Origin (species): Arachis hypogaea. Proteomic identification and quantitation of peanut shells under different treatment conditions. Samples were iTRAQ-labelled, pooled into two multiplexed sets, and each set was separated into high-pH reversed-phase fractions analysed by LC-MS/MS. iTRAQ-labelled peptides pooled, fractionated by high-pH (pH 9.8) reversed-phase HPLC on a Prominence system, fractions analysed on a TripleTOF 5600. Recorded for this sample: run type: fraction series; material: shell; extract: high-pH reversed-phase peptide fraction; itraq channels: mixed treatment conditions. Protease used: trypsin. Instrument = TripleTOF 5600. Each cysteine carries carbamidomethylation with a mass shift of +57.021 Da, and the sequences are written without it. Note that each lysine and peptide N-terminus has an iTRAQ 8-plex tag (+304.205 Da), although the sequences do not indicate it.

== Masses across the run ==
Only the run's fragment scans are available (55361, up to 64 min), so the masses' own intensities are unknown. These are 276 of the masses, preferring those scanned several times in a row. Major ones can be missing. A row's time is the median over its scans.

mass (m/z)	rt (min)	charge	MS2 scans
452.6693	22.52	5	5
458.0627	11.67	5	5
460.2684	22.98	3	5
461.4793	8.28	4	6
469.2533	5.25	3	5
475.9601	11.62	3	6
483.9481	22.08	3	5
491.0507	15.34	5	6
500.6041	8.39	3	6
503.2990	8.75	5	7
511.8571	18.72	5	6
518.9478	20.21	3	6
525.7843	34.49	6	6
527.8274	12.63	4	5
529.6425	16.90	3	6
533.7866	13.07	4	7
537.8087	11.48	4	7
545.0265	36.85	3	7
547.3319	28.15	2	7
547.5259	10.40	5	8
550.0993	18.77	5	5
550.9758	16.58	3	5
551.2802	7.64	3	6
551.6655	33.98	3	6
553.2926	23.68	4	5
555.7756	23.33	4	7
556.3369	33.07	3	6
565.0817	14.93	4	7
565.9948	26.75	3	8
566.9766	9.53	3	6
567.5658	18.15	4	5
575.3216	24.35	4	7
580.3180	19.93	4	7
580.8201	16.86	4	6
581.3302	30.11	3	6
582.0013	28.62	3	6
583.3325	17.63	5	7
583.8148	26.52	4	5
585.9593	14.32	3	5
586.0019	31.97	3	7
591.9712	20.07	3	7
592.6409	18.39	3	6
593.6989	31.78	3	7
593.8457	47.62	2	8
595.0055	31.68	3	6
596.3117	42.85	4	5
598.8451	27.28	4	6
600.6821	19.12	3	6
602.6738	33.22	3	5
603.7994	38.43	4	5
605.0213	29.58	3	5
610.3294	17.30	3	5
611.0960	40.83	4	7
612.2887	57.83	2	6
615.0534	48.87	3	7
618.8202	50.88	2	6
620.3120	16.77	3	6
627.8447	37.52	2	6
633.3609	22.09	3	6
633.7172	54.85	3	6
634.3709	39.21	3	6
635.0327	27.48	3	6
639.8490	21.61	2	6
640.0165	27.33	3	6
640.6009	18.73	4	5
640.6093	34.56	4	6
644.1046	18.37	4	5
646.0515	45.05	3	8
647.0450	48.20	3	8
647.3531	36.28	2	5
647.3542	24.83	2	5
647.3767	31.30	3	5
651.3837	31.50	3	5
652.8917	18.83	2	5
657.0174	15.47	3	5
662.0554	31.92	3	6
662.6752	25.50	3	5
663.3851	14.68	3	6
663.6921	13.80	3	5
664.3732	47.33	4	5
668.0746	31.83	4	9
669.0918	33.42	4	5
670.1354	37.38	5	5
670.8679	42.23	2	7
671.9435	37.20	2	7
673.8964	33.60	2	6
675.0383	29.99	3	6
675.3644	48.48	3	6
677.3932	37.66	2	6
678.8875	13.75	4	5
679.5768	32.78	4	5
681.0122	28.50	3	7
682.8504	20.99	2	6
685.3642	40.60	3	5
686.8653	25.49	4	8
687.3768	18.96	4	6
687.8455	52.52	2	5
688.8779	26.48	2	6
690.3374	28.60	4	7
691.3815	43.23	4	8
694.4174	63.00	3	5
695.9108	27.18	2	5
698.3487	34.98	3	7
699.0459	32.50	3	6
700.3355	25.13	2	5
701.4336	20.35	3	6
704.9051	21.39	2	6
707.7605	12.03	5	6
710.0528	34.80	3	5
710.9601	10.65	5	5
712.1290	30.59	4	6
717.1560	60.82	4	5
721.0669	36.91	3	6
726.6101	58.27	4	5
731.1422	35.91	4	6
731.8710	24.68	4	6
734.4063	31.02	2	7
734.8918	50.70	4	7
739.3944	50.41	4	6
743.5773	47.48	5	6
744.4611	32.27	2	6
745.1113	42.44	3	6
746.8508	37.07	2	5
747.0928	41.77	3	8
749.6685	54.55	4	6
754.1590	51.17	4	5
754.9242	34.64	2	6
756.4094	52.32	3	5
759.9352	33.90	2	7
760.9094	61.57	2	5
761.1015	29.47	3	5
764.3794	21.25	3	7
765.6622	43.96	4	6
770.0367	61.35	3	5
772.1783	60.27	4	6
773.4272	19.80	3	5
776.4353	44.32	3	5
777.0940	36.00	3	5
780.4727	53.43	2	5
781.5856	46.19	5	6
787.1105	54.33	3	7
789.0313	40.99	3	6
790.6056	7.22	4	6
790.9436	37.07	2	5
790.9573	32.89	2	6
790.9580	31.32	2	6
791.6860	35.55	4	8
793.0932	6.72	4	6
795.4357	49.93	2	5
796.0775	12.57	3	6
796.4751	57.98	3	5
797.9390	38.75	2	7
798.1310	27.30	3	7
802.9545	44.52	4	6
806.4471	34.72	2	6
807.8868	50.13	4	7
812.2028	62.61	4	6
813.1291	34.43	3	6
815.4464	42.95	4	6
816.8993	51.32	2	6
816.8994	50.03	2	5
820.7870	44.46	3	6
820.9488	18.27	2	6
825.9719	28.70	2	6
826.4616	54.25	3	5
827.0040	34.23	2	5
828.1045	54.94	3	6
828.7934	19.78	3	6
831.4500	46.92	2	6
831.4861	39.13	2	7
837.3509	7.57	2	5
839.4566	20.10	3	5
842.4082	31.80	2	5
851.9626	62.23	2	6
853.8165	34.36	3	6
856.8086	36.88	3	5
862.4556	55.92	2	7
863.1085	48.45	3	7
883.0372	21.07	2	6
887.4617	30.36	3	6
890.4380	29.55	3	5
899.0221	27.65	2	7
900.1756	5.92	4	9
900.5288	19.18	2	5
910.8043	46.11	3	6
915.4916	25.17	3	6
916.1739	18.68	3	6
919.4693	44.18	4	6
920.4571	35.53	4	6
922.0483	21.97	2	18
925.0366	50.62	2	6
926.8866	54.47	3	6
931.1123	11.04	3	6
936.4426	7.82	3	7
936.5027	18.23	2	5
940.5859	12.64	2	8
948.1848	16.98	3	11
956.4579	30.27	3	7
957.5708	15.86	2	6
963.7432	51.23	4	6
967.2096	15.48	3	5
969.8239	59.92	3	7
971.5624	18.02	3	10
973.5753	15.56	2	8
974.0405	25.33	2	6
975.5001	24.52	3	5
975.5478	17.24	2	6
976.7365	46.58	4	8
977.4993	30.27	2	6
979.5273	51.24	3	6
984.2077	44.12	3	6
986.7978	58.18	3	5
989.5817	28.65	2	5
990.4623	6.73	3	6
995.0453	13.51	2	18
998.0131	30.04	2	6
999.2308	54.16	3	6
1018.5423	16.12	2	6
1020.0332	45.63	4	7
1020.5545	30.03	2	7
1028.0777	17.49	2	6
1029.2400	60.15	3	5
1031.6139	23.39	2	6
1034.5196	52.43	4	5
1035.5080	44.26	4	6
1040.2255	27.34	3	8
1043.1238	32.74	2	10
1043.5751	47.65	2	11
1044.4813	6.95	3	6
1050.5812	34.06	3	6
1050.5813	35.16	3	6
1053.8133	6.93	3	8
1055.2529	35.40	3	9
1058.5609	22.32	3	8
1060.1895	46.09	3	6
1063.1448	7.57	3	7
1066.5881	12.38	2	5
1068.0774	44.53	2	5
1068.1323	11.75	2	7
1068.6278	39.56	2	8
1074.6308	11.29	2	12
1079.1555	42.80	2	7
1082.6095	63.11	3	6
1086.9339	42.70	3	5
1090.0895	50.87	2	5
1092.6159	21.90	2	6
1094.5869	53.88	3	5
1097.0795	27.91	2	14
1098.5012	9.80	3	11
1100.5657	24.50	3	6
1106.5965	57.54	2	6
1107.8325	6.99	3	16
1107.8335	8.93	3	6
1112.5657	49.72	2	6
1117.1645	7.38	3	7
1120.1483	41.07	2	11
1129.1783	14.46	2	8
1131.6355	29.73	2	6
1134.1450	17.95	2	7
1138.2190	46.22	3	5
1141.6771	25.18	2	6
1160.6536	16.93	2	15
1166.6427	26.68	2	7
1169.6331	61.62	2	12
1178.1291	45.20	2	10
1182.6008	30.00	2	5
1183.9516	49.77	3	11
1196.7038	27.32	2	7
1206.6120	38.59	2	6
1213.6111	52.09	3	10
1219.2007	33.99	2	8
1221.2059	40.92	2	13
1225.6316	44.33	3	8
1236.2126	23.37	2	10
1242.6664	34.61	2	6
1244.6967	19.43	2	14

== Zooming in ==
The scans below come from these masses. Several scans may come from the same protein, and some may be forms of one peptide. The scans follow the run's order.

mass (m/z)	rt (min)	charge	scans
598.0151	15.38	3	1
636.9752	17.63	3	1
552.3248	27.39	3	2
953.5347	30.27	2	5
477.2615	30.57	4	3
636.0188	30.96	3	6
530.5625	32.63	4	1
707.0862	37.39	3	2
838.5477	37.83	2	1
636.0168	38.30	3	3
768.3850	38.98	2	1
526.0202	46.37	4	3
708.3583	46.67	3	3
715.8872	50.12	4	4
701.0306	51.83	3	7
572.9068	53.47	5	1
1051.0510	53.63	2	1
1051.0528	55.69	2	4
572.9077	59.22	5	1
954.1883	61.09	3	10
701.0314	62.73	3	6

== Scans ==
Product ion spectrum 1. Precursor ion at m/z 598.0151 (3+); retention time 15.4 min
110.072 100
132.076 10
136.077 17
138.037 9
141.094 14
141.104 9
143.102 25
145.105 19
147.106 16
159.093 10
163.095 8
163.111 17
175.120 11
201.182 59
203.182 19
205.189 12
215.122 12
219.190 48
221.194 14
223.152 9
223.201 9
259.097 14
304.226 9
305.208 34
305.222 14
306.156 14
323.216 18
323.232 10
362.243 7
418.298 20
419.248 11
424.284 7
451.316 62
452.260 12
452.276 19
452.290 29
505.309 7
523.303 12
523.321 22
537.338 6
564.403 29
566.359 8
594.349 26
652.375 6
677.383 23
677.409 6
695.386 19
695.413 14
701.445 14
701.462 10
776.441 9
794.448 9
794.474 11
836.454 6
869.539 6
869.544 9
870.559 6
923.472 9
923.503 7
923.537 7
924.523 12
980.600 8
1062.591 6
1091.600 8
Potential peptides:
* FAATVEPAHLK 0.99
Peak annotations:
451.316: y1
564.403: y2
701.462: y3
869.544: y5
452.276: b1
523.321: b2
594.349: b3
695.413: b4
794.474: b5
923.503: b6
1091.600: b8
980.600: y6-H2O
505.309: b2-H2O
677.383: b4-H2O
424.284: a1
566.359: a3
306.156: PAH internal
110.072: imm. H

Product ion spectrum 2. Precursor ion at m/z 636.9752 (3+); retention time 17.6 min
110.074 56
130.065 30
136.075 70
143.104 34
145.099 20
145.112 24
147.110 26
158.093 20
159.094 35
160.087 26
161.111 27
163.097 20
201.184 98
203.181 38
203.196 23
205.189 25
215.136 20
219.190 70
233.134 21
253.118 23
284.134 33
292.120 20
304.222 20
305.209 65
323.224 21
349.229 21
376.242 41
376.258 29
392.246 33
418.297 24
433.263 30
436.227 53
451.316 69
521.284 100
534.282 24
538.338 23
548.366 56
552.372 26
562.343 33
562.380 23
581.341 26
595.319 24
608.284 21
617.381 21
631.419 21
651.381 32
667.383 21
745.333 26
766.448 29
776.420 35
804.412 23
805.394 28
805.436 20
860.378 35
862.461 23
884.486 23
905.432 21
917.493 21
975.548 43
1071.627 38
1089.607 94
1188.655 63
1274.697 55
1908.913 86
Potential peptides:
* SEPWLMNHGDFNR via the M+2 peak 0.75
* SEPWLMN[Deamidated]HGDFNR via the M+1 peak 0.25
A deamidated peptide is hard to tell from a heavier isotope of the unmodified one.
Peak annotations for the first candidate:
436.227: y3
608.284: y5
745.333: y6
392.246: b1
521.284: b2
804.412: b4
917.493: b5
158.093: y1-NH3
776.420: a4
110.074: imm. H
159.094: imm. W
305.209: whole tag

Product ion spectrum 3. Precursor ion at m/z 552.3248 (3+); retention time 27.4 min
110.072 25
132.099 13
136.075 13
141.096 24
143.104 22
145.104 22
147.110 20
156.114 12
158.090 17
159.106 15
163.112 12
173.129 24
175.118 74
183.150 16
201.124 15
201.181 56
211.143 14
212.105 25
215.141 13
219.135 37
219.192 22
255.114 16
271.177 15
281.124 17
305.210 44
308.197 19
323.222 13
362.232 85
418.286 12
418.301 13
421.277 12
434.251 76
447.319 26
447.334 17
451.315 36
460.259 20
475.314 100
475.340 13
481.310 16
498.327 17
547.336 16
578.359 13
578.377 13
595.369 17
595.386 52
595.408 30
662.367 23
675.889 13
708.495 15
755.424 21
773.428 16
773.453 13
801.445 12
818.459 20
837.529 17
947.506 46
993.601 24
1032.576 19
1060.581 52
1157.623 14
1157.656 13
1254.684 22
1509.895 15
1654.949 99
Potential peptides:
* EIDRELPPLLR 0.99
Peak annotations:
175.118: y1
498.327: y4
595.386: y5
837.529: y7
993.601: y8
434.251: b1
547.336: b2
662.367: b3
818.459: b4
947.506: b5
1060.581: b6
1157.656: b7
1254.684: b8
158.090: y1-NH3
271.177: y2-NH3
481.310: y4-NH3
578.359: y5-NH3
801.445: b4-NH3
675.889: b9-NH3²⁺
421.277: LPPL internal
305.210: whole tag

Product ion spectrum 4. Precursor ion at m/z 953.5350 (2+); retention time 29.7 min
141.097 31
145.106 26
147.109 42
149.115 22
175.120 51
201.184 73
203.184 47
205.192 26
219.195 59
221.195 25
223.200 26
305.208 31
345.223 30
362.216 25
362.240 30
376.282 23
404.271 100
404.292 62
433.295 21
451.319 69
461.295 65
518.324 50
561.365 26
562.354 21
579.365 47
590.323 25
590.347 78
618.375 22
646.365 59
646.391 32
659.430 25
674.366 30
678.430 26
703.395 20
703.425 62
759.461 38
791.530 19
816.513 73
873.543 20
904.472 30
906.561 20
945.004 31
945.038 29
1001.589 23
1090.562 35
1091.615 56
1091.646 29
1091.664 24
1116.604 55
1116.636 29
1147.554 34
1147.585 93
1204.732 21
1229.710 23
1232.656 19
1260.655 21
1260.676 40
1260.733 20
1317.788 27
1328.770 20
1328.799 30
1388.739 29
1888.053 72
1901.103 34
Potential peptides:
* VNQIGSVTESIEAVR 0.99
Peak annotations:
175.120: y1
345.223: y3
904.472: y8
1090.562: y10
1147.585: y11
1260.676: y12
1388.739: y13
518.324: b2
646.391: b3
759.461: b4
1232.656: b9
376.282: a1
945.004: prec-NH3²⁺
Probably mixed in: GVELLGQDLVQK/2 at m/z 954.06, with y1 451.319, b3 590.347, b4 703.425, y4 791.530, b5 816.513, b7 1001.589, b10 1328.770

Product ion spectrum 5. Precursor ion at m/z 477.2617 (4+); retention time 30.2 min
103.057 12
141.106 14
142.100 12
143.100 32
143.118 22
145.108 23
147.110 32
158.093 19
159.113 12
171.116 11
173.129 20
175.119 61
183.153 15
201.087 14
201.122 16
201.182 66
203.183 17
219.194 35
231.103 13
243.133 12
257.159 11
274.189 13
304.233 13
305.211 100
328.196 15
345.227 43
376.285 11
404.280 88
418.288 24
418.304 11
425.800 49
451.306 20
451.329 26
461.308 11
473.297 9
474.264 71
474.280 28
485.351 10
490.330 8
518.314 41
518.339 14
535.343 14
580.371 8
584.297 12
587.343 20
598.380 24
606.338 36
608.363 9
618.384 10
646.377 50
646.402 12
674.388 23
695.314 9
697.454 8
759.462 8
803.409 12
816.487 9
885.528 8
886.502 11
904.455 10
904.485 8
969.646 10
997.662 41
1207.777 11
The same neutral mass as scan 4, at another charge. Recurring here: that scan's b2, b3, b4, y1, y3 and y8.
Potential peptides:
* VNQIGSVTESIEAVR 0.99
Peak annotations:
175.119: y1
274.189: y2
345.227: y3
474.264: y4
587.343: y5
674.388: y6
904.485: y8
404.280: b1
518.314: b2
646.377: b3
759.462: b4
816.487: b5
158.093: y1-NH3
257.159: y2-NH3
328.196: y3-NH3
886.502: b6-NH3
376.285: a1
490.330: a2
618.384: a3
305.211: whole tag

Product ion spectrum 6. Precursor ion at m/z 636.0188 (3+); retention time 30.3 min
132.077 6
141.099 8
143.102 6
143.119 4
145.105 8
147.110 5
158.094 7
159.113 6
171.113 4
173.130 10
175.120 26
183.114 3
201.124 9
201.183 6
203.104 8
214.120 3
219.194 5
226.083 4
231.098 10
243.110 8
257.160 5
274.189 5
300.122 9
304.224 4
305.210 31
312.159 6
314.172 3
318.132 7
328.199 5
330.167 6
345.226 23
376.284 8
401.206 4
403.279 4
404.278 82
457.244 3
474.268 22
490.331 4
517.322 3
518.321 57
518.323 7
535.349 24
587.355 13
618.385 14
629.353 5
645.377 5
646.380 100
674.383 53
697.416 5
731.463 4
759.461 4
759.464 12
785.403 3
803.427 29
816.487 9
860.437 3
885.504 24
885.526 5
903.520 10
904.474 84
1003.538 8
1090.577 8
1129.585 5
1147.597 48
The same neutral mass as scan 5, in a different charge state and at about the same time. Recurring here: scan 5's b5, y1, y2, y3, y4, y5, y6 and y8.
Potential peptides:
* VNQIGSVTESIEAVR 0.99
Peak annotations:
175.120: y1
274.189: y2
345.226: y3
474.268: y4
587.355: y5
674.383: y6
803.427: y7
904.474: y8
1003.538: y9
1090.577: y10
1147.597: y11
404.278: b1
518.323: b2
646.380: b3
759.464: b4
816.487: b5
903.520: b6
158.094: y1-NH3
257.160: y2-NH3
328.199: y3-NH3
457.244: y4-NH3
785.403: y7-H2O
1129.585: y11-H2O
629.353: b3-NH3
885.504: b6-H2O
376.284: a1
490.331: a2
618.385: a3
143.119: IG-CO internal
171.113: IG internal
173.130: VT-CO internal
183.114: VT-H2O internal
201.124: VT internal
203.104: TE-CO internal
231.098: TE internal
243.110: NQ internal
314.172: IEA internal
318.132: TES internal
330.167: VTE internal
401.206: SIEA internal

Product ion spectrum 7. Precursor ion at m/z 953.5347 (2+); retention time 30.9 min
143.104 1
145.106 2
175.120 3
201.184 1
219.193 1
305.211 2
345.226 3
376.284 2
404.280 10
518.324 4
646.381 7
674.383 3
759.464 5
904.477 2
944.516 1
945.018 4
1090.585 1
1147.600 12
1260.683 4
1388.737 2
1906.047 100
Same precursor as scan 4. The peaks in common include that scan's b4, y1, y3, y8, y10, y11, y12 and y13.
Potential peptides:
* VNQIGSVTESIEAVR 0.99
Peak annotations:
175.120: y1
345.226: y3
674.383: y6
904.477: y8
1090.585: y10
1147.600: y11
1260.683: y12
1388.737: y13
404.280: b1
518.324: b2
646.381: b3
759.464: b4
376.284: a1
944.516: prec-H2O²⁺
945.018: prec-NH3²⁺
1906.047: prec
305.211: whole tag

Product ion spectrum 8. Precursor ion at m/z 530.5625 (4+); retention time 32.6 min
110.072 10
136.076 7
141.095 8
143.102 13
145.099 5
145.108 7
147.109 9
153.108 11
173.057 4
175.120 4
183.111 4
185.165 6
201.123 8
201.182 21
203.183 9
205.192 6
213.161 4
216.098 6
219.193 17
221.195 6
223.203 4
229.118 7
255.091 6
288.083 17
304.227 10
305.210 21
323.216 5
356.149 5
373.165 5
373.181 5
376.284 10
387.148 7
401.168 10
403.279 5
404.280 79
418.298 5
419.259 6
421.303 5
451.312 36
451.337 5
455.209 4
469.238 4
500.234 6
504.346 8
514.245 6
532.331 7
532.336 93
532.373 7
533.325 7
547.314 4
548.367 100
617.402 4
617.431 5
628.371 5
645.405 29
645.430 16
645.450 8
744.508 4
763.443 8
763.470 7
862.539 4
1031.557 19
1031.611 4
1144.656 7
Potential peptides:
* VQIVGDDLLVTNPK 0.99
Peak annotations:
451.312: y1
548.367: y2
763.470: y4
862.539: y5
404.280: b1
532.336: b2
645.430: b3
1031.557: b7
1144.656: b8
376.284: a1
504.346: a2
617.431: a3
183.111: VT-H2O internal
185.165: IV-CO internal
201.123: VT internal
213.161: IV internal
216.098: TN internal
229.118: DL internal
288.083: GDD internal
387.148: VGDD internal
401.168: GDDL internal
305.210: whole tag

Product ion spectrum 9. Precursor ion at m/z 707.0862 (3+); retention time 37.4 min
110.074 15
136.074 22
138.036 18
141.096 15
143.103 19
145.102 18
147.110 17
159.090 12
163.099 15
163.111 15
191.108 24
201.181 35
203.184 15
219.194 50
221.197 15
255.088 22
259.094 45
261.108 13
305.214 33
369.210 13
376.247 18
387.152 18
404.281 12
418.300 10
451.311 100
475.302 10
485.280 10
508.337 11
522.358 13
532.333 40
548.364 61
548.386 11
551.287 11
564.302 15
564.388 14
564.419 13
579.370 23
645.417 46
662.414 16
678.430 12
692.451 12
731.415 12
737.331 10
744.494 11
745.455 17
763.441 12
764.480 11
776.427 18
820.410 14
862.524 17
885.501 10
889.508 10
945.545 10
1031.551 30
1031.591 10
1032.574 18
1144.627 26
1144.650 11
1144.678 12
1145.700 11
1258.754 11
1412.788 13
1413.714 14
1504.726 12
The same neutral mass as scan 8, in a different charge state, but 5 min later. Recurring here: that scan's b1, b2, b3, b7, b8, y1, y2 and y5.
Potential peptides:
* VQIVGDDLLVTNPK 0.99
Peak annotations:
451.311: y1
548.364: y2
662.414: y3
763.441: y4
862.524: y5
404.281: b1
532.333: b2
645.417: b3
744.494: b4
1031.551: b7
1144.650: b8
745.455: y4-H2O

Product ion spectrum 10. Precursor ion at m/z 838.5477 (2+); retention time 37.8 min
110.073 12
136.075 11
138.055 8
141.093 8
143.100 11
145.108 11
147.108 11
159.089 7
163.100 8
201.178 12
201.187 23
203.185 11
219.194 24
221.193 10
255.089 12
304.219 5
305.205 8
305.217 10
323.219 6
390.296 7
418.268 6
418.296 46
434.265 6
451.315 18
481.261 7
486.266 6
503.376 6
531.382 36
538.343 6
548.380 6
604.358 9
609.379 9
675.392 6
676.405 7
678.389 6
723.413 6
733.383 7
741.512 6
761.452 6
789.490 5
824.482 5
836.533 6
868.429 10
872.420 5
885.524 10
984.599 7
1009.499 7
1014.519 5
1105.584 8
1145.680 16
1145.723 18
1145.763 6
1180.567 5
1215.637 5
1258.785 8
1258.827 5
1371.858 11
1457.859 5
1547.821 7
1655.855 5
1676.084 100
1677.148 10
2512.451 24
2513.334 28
Potential peptides:
* LLPLVINASK 0.85
* other 0.15
Peak annotations:
451.315: y1
538.343: y2
609.379: y3
723.413: y4
1145.723: y8
1258.785: y9
418.296: b1
531.382: b2
741.512: b4
390.296: a1
503.376: a2
1676.084: prec

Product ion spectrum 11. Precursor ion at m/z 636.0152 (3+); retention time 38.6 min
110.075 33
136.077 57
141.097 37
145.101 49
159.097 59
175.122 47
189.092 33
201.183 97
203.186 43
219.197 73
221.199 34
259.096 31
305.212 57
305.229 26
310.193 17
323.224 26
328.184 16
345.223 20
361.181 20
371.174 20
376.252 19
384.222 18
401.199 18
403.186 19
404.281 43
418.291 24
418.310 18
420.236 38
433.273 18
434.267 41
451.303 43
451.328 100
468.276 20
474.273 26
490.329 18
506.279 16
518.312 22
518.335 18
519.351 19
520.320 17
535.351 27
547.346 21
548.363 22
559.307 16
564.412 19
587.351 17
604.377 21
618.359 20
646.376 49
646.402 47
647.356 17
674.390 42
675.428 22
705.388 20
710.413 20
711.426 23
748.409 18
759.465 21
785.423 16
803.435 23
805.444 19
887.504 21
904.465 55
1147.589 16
The same neutral mass as scan 5, in a different charge state, but 8 min later. Shared peaks include that scan's b3, b4, y1, y3, y4, y5, y6 and y8.
Potential peptides:
* VNQIGSVTESIEAVR 0.99
Peak annotations:
175.122: y1
345.223: y3
474.273: y4
587.351: y5
674.390: y6
803.435: y7
904.465: y8
1147.589: y11
404.281: b1
646.376: b3
759.465: b4
785.423: y7-H2O
490.329: a2
305.212: whole tag

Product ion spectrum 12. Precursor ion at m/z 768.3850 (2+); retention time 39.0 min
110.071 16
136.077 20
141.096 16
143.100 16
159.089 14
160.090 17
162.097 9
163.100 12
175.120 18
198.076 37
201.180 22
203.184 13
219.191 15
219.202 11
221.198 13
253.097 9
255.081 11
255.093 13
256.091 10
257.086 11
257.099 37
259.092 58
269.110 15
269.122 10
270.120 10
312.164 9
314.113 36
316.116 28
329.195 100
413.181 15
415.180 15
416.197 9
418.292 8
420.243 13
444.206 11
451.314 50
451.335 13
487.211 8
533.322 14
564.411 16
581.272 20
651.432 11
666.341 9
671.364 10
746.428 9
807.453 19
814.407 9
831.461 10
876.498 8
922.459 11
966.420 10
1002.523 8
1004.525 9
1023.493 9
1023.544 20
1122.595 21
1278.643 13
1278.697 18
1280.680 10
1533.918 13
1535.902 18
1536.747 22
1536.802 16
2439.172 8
Potential peptides: unidentified

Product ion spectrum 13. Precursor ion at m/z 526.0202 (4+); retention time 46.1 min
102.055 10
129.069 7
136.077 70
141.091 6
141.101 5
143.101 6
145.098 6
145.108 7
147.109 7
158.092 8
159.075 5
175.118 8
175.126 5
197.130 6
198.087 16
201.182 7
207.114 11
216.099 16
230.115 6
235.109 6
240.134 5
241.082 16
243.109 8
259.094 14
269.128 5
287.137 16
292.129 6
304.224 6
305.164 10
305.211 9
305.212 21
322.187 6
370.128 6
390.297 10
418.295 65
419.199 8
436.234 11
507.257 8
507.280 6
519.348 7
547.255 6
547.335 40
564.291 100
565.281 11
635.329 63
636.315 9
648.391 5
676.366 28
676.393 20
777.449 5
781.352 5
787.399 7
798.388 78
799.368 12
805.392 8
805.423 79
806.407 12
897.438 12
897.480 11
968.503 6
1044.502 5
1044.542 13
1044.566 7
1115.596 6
Potential peptides:
* IEEELGSAAVYAGANFR 0.99
Peak annotations:
175.118: y1
322.187: y2
436.234: y3
564.291: y5
635.329: y6
798.388: y7
968.503: y9
418.295: b1
547.335: b2
676.393: b3
805.423: b4
158.092: y1-NH3
305.164: y2-NH3
419.199: y3-NH3
547.255: y5-NH3
781.352: y7-NH3
787.399: b4-H2O
1044.542: b7-H2O
1115.596: b8-H2O
390.297: a1
519.348: a2
648.391: a3
159.075: SA internal
198.087: GSA-H2O internal
207.114: YA-CO internal
216.099: GSA internal
230.115: SAA internal
235.109: YA internal
241.082: EE-H2O internal
243.109: GAN internal
259.094: EE internal
287.137: GSAA internal
292.129: YAG internal
102.055: imm. E
136.077: imm. Y
305.212: whole tag

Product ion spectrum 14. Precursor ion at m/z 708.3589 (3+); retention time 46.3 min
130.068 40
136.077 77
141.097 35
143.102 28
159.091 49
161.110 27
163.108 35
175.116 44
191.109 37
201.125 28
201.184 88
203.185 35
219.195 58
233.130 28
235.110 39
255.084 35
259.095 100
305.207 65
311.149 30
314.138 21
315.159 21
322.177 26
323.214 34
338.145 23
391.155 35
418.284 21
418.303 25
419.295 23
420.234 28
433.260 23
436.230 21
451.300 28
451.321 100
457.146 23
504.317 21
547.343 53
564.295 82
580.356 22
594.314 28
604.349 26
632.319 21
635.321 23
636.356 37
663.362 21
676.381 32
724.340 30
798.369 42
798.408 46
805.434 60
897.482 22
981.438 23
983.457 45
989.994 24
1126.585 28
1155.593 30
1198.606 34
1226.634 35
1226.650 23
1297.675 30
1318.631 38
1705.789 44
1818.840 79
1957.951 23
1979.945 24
Potential peptides: unidentified

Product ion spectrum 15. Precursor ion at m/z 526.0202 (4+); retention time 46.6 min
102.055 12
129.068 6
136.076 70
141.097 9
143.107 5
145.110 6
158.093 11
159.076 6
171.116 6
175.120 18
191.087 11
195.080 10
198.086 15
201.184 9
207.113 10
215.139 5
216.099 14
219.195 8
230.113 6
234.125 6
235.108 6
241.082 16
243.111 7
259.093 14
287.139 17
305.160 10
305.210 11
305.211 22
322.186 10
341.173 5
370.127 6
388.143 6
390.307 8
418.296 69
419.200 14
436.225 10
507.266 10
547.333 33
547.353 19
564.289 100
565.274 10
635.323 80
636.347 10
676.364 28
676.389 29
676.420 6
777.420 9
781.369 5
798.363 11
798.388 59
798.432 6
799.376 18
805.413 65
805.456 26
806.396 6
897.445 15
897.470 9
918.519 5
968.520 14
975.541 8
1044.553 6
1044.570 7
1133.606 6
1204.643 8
Same precursor as scan 13. The peaks in common include scan 13's b3, b4, y1, y2, y3, y5, y6 and y7.
Potential peptides:
* IEEELGSAAVYAGANFR 0.99
Peak annotations:
175.120: y1
322.186: y2
436.225: y3
507.266: y4
564.289: y5
635.323: y6
798.388: y7
897.470: y8
418.296: b1
547.333: b2
676.389: b3
805.413: b4
918.519: b5
975.541: b6
1133.606: b8
1204.643: b9
158.093: y1-NH3
305.160: y2-NH3
419.200: y3-NH3
781.369: y7-NH3
1044.553: b7-H2O
390.307: a1
159.076: SA internal
198.086: GSA-H2O internal
207.113: YA-CO internal
216.099: GSA internal
230.113: SAA internal
235.108: YA internal
241.082: EE-H2O internal
243.111: GAN internal
259.093: EE internal
102.055: imm. E
136.076: imm. Y
305.211: whole tag

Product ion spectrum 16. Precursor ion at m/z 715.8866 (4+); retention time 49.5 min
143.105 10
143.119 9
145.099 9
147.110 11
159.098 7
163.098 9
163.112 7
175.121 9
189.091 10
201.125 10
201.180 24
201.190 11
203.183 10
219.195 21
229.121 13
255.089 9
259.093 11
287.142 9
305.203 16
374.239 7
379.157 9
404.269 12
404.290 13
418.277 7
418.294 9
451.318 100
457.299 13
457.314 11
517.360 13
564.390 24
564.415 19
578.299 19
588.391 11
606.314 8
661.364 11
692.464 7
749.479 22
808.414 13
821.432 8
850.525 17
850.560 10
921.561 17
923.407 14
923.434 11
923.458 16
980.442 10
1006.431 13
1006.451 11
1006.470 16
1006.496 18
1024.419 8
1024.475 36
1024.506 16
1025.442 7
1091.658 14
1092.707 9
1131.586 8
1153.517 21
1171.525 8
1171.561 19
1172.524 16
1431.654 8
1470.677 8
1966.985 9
Potential peptides:
* SGETEDTFIADLSVGLATGQIK 0.99
Peak annotations:
451.318: y1
564.390: y2
692.464: y3
749.479: y4
850.525: y5
921.561: y6
1091.658: y8
578.299: b3
808.414: b5
923.434: b6
1024.475: b7
1171.525: b8
1470.677: b11
1006.470: b7-H2O
1153.517: b8-H2O

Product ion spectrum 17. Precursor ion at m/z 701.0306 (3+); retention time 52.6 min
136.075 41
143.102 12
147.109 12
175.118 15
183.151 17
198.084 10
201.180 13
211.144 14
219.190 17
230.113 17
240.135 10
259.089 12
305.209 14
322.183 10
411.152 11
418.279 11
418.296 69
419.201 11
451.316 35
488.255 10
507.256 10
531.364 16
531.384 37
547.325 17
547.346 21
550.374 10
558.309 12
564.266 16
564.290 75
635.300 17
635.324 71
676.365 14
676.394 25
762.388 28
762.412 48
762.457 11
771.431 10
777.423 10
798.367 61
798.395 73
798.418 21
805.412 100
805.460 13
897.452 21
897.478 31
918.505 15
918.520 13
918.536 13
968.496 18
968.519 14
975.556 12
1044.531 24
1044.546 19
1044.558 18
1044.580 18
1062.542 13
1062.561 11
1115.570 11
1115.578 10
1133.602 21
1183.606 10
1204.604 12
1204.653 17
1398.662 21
Same neutral mass as scan 13, in a different charge state, but 7 min later. The peaks in common include that scan's b3, b4, y1, y2, y5, y6, y7 and y9.
Potential peptides:
* IEEELGSAAVYAGANFR 0.99
Peak annotations:
175.118: y1
322.183: y2
564.290: y5
635.324: y6
798.395: y7
897.452: y8
968.496: y9
1183.606: y12
418.296: b1
547.346: b2
676.394: b3
805.412: b4
918.505: b5
1062.561: b7
1133.602: b8
1204.653: b9
419.201: y3-NH3
1044.546: b7-H2O
1115.578: b8-H2O
230.113: SAA internal
136.075: imm. Y

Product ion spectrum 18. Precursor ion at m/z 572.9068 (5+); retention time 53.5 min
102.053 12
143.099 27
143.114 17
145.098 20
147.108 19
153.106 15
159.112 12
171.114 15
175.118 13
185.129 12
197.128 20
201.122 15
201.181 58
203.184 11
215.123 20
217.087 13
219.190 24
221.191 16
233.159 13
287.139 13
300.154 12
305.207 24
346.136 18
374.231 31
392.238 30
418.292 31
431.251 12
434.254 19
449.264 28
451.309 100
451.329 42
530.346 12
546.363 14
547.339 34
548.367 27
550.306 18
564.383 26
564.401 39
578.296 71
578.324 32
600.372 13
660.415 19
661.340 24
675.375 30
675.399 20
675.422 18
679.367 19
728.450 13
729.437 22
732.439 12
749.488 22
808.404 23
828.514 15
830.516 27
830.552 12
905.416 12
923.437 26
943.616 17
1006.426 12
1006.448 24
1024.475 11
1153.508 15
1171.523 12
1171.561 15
The same neutral mass as scan 16, in a different charge state, but 4 min later. Recurring here: that scan's b5, b6, b7, b8, y2 and y4.
Potential peptides:
* SGETEDTFIADLSVGLATGQIK 0.90
Peak annotations:
564.401: y2
749.488: y4
392.238: b1
449.264: b2
679.367: b4
808.404: b5
923.437: b6
1024.475: b7
1171.523: b8
675.422: y3-NH3
431.251: b2-H2O
661.340: b4-H2O
905.416: b6-H2O
1006.448: b7-H2O
550.306: a3
300.154: IAD internal

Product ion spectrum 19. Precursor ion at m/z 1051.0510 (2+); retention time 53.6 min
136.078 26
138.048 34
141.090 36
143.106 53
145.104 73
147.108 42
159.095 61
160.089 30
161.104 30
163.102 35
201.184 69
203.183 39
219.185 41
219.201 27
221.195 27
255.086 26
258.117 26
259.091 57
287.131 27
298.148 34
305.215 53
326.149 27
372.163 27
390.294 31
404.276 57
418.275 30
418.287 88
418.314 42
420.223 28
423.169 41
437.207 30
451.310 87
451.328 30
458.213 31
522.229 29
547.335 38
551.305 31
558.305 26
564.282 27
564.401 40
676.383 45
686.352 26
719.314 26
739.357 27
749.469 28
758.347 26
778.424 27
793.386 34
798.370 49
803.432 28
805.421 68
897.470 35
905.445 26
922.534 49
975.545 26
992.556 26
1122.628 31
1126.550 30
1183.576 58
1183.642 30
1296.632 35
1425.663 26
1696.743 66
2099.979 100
Same neutral mass as scan 17, in a different charge state. The peaks in common include that scan's b1, b2, b3, b4, y5 and y8.
Potential peptides:
* IEEELGSAAVYAGANFR 0.90
Peak annotations:
564.282: y5
798.370: y7
897.470: y8
1126.550: y11
1183.576: y12
418.287: b1
547.335: b2
676.383: b3
805.421: b4
975.545: b6
390.294: a1
136.078: imm. Y

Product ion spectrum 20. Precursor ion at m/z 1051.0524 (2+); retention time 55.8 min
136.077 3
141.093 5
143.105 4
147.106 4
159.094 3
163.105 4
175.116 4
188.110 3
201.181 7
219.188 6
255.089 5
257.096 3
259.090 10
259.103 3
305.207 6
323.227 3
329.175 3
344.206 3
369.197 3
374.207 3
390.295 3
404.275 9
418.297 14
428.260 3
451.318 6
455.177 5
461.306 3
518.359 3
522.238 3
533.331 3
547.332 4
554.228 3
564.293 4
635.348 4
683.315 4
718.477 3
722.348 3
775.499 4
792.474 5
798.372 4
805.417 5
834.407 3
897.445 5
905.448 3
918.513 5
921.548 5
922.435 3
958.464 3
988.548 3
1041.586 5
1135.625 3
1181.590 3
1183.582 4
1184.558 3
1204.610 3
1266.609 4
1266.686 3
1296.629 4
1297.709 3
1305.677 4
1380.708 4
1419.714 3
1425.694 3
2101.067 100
Same precursor as scan 19, but 2 min later. The peaks in common include that scan's b1, b2, b4, y5, y7 and y12.
Potential peptides:
* IEEELGSAAVYAGANFR 0.99
Peak annotations:
175.116: y1
564.293: y5
798.372: y7
897.445: y8
1183.582: y12
1425.694: y14
418.297: b1
547.332: b2
805.417: b4
918.513: b5
1204.610: b9
390.295: a1
2101.067: prec
136.077: imm. Y

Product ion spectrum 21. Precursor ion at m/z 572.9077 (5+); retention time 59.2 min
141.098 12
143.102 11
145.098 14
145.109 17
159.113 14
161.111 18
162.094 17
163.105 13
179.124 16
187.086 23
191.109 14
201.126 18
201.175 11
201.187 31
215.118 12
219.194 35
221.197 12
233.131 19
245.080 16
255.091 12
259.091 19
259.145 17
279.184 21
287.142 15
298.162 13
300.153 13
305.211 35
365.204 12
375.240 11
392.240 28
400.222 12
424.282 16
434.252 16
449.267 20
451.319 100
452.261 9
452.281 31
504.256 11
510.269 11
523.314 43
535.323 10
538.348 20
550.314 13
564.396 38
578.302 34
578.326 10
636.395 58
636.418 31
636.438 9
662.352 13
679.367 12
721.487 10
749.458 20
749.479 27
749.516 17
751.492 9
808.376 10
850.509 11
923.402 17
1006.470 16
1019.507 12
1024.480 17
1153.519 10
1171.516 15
The same precursor as scan 18, but 6 min later. The peaks in common include scan 18's b1, b2, b4, b7, y2 and y4.
Potential peptides:
* SGETEDTFIADLSVGLATGQIK 0.90
Peak annotations:
451.319: y1
564.396: y2
749.479: y4
375.240: y4²⁺
392.240: b1
449.267: b2
578.302: b3
679.367: b4
1024.480: b7
452.281: y6-H2O²⁺
1006.470: b7-H2O
1153.519: b8-H2O
550.314: a3
300.153: IAD internal
305.211: whole tag

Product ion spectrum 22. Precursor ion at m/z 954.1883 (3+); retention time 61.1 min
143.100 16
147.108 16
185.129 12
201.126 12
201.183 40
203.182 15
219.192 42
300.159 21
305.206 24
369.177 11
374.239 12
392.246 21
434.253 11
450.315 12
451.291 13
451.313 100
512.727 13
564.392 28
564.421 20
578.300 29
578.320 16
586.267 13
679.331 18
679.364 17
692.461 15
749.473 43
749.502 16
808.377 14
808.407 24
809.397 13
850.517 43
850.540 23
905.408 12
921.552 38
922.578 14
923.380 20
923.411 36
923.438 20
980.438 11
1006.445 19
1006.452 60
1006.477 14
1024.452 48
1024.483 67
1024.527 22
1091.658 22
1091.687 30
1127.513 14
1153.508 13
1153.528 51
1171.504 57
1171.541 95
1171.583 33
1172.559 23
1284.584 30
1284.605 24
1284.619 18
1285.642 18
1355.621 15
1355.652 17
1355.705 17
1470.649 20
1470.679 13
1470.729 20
The same neutral mass as scan 16, at another charge, but 12 min later. The peaks in common include scan 16's b8, b11, y1, y2, y3, y4, y5 and y6.
Potential peptides:
* SGETEDTFIADLSVGLATGQIK 0.99
Peak annotations:
451.313: y1
564.392: y2
692.461: y3
749.473: y4
850.540: y5
921.552: y6
1091.687: y8
392.246: b1
578.300: b3
679.364: b4
808.407: b5
923.438: b6
1024.483: b7
1171.541: b8
1284.619: b9
1355.652: b10
1470.679: b11
905.408: b6-H2O
1006.452: b7-H2O
1153.528: b8-H2O
185.129: IA internal

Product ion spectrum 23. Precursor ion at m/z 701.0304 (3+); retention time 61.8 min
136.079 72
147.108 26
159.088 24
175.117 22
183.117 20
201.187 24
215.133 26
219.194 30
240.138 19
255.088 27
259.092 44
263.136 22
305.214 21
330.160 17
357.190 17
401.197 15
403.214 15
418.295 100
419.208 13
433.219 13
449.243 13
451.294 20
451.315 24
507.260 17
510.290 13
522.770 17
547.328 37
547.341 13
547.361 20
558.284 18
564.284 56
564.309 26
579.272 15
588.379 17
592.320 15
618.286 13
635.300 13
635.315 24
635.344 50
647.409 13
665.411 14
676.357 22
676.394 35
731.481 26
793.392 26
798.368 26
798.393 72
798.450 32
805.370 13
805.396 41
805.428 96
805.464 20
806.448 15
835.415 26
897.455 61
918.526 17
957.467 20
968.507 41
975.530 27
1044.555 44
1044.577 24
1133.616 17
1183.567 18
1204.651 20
The same precursor as scan 17, but 9 min later. Recurring here: that scan's b8, b9, y1, y5, y6, y7, y8 and y9.
Potential peptides:
* IEEELGSAAVYAGANFR 0.99
Peak annotations:
175.117: y1
507.260: y4
564.284: y5
635.315: y6
798.393: y7
897.455: y8
968.507: y9
1183.567: y12
418.295: b1
547.341: b2
676.394: b3
805.428: b4
918.526: b5
975.530: b6
1133.616: b8
1204.651: b9
419.208: y3-NH3
1044.555: b7-H2O
305.214: whole tag

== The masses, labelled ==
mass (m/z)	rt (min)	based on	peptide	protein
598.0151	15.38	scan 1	FAATVEPAHLK	Phosphatase PP2A regulatory subunit A/Splicing factor 3B subunit 1-like HEAT repeat domain-containing protein (A0A445D298)
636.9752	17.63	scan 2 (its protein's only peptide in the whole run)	SEPWLMNHGDFNR via the M+2 peak (uncertain)	2-hydroxyisoflavanone dehydratase (A0A6B9VE38) (rests on one peptide)
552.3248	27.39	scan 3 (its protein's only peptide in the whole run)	EIDRELPPLLR	2-hydroxyisoflavanone dehydratase (A0A6B9VE38) (rests on one peptide)
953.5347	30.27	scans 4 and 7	VNQIGSVTESIEAVR	phosphopyruvate hydratase (A0A444YP26)
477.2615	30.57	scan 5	VNQIGSVTESIEAVR	phosphopyruvate hydratase (A0A444YP26)
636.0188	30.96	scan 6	VNQIGSVTESIEAVR	phosphopyruvate hydratase (A0A444YP26)
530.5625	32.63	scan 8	VQIVGDDLLVTNPK	phosphopyruvate hydratase (A0A444YP26)
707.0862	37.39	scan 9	VQIVGDDLLVTNPK	phosphopyruvate hydratase (A0A444YP26)
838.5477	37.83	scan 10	LLPLVINASK	Phosphatase PP2A regulatory subunit A/Splicing factor 3B subunit 1-like HEAT repeat domain-containing protein (A0A445D298)
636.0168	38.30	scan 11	VNQIGSVTESIEAVR	phosphopyruvate hydratase (A0A444YP26)
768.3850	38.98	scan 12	unknown	-
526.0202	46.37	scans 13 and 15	IEEELGSAAVYAGANFR	phosphopyruvate hydratase (A0A444YP26)
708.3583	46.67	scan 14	unknown	-
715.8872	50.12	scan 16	SGETEDTFIADLSVGLATGQIK	phosphopyruvate hydratase (A0A444YP26)
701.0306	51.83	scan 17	IEEELGSAAVYAGANFR	phosphopyruvate hydratase (A0A444YP26)
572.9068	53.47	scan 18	SGETEDTFIADLSVGLATGQIK	phosphopyruvate hydratase (A0A444YP26)
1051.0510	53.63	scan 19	IEEELGSAAVYAGANFR	phosphopyruvate hydratase (A0A444YP26)
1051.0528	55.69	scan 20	IEEELGSAAVYAGANFR	phosphopyruvate hydratase (A0A444YP26)
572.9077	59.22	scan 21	SGETEDTFIADLSVGLATGQIK	phosphopyruvate hydratase (A0A444YP26)
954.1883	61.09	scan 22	SGETEDTFIADLSVGLATGQIK	phosphopyruvate hydratase (A0A444YP26)
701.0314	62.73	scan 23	IEEELGSAAVYAGANFR	phosphopyruvate hydratase (A0A444YP26)

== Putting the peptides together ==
- Scans 1 and 10: 2 peptides of Phosphatase PP2A regulatory subunit A/Splicing factor 3B subunit 1-like HEAT repeat domain-containing protein (Ahy_A05g023057, A0A445D298). These scans cover residues 191-201 and 516-525 of its 588 residues.
- Scans 2 and 3: 2 peptides of 2-hydroxyisoflavanone dehydratase (DS421_19g674220, A0A6B9VE38). These scans cover residues 9-19 and 143-155 of its 315 residues.
- Scans 4, 5, 6, 7, 8, 9, 11, 13, 15, 16, 17, 18, 19, 20, 21, 22 and 23: 4 peptides of phosphopyruvate hydratase (Ahy_B06g082926, A0A444YP26). These scans cover residues 322-335, 353-367, 382-403 and 422-438 of its 444 residues.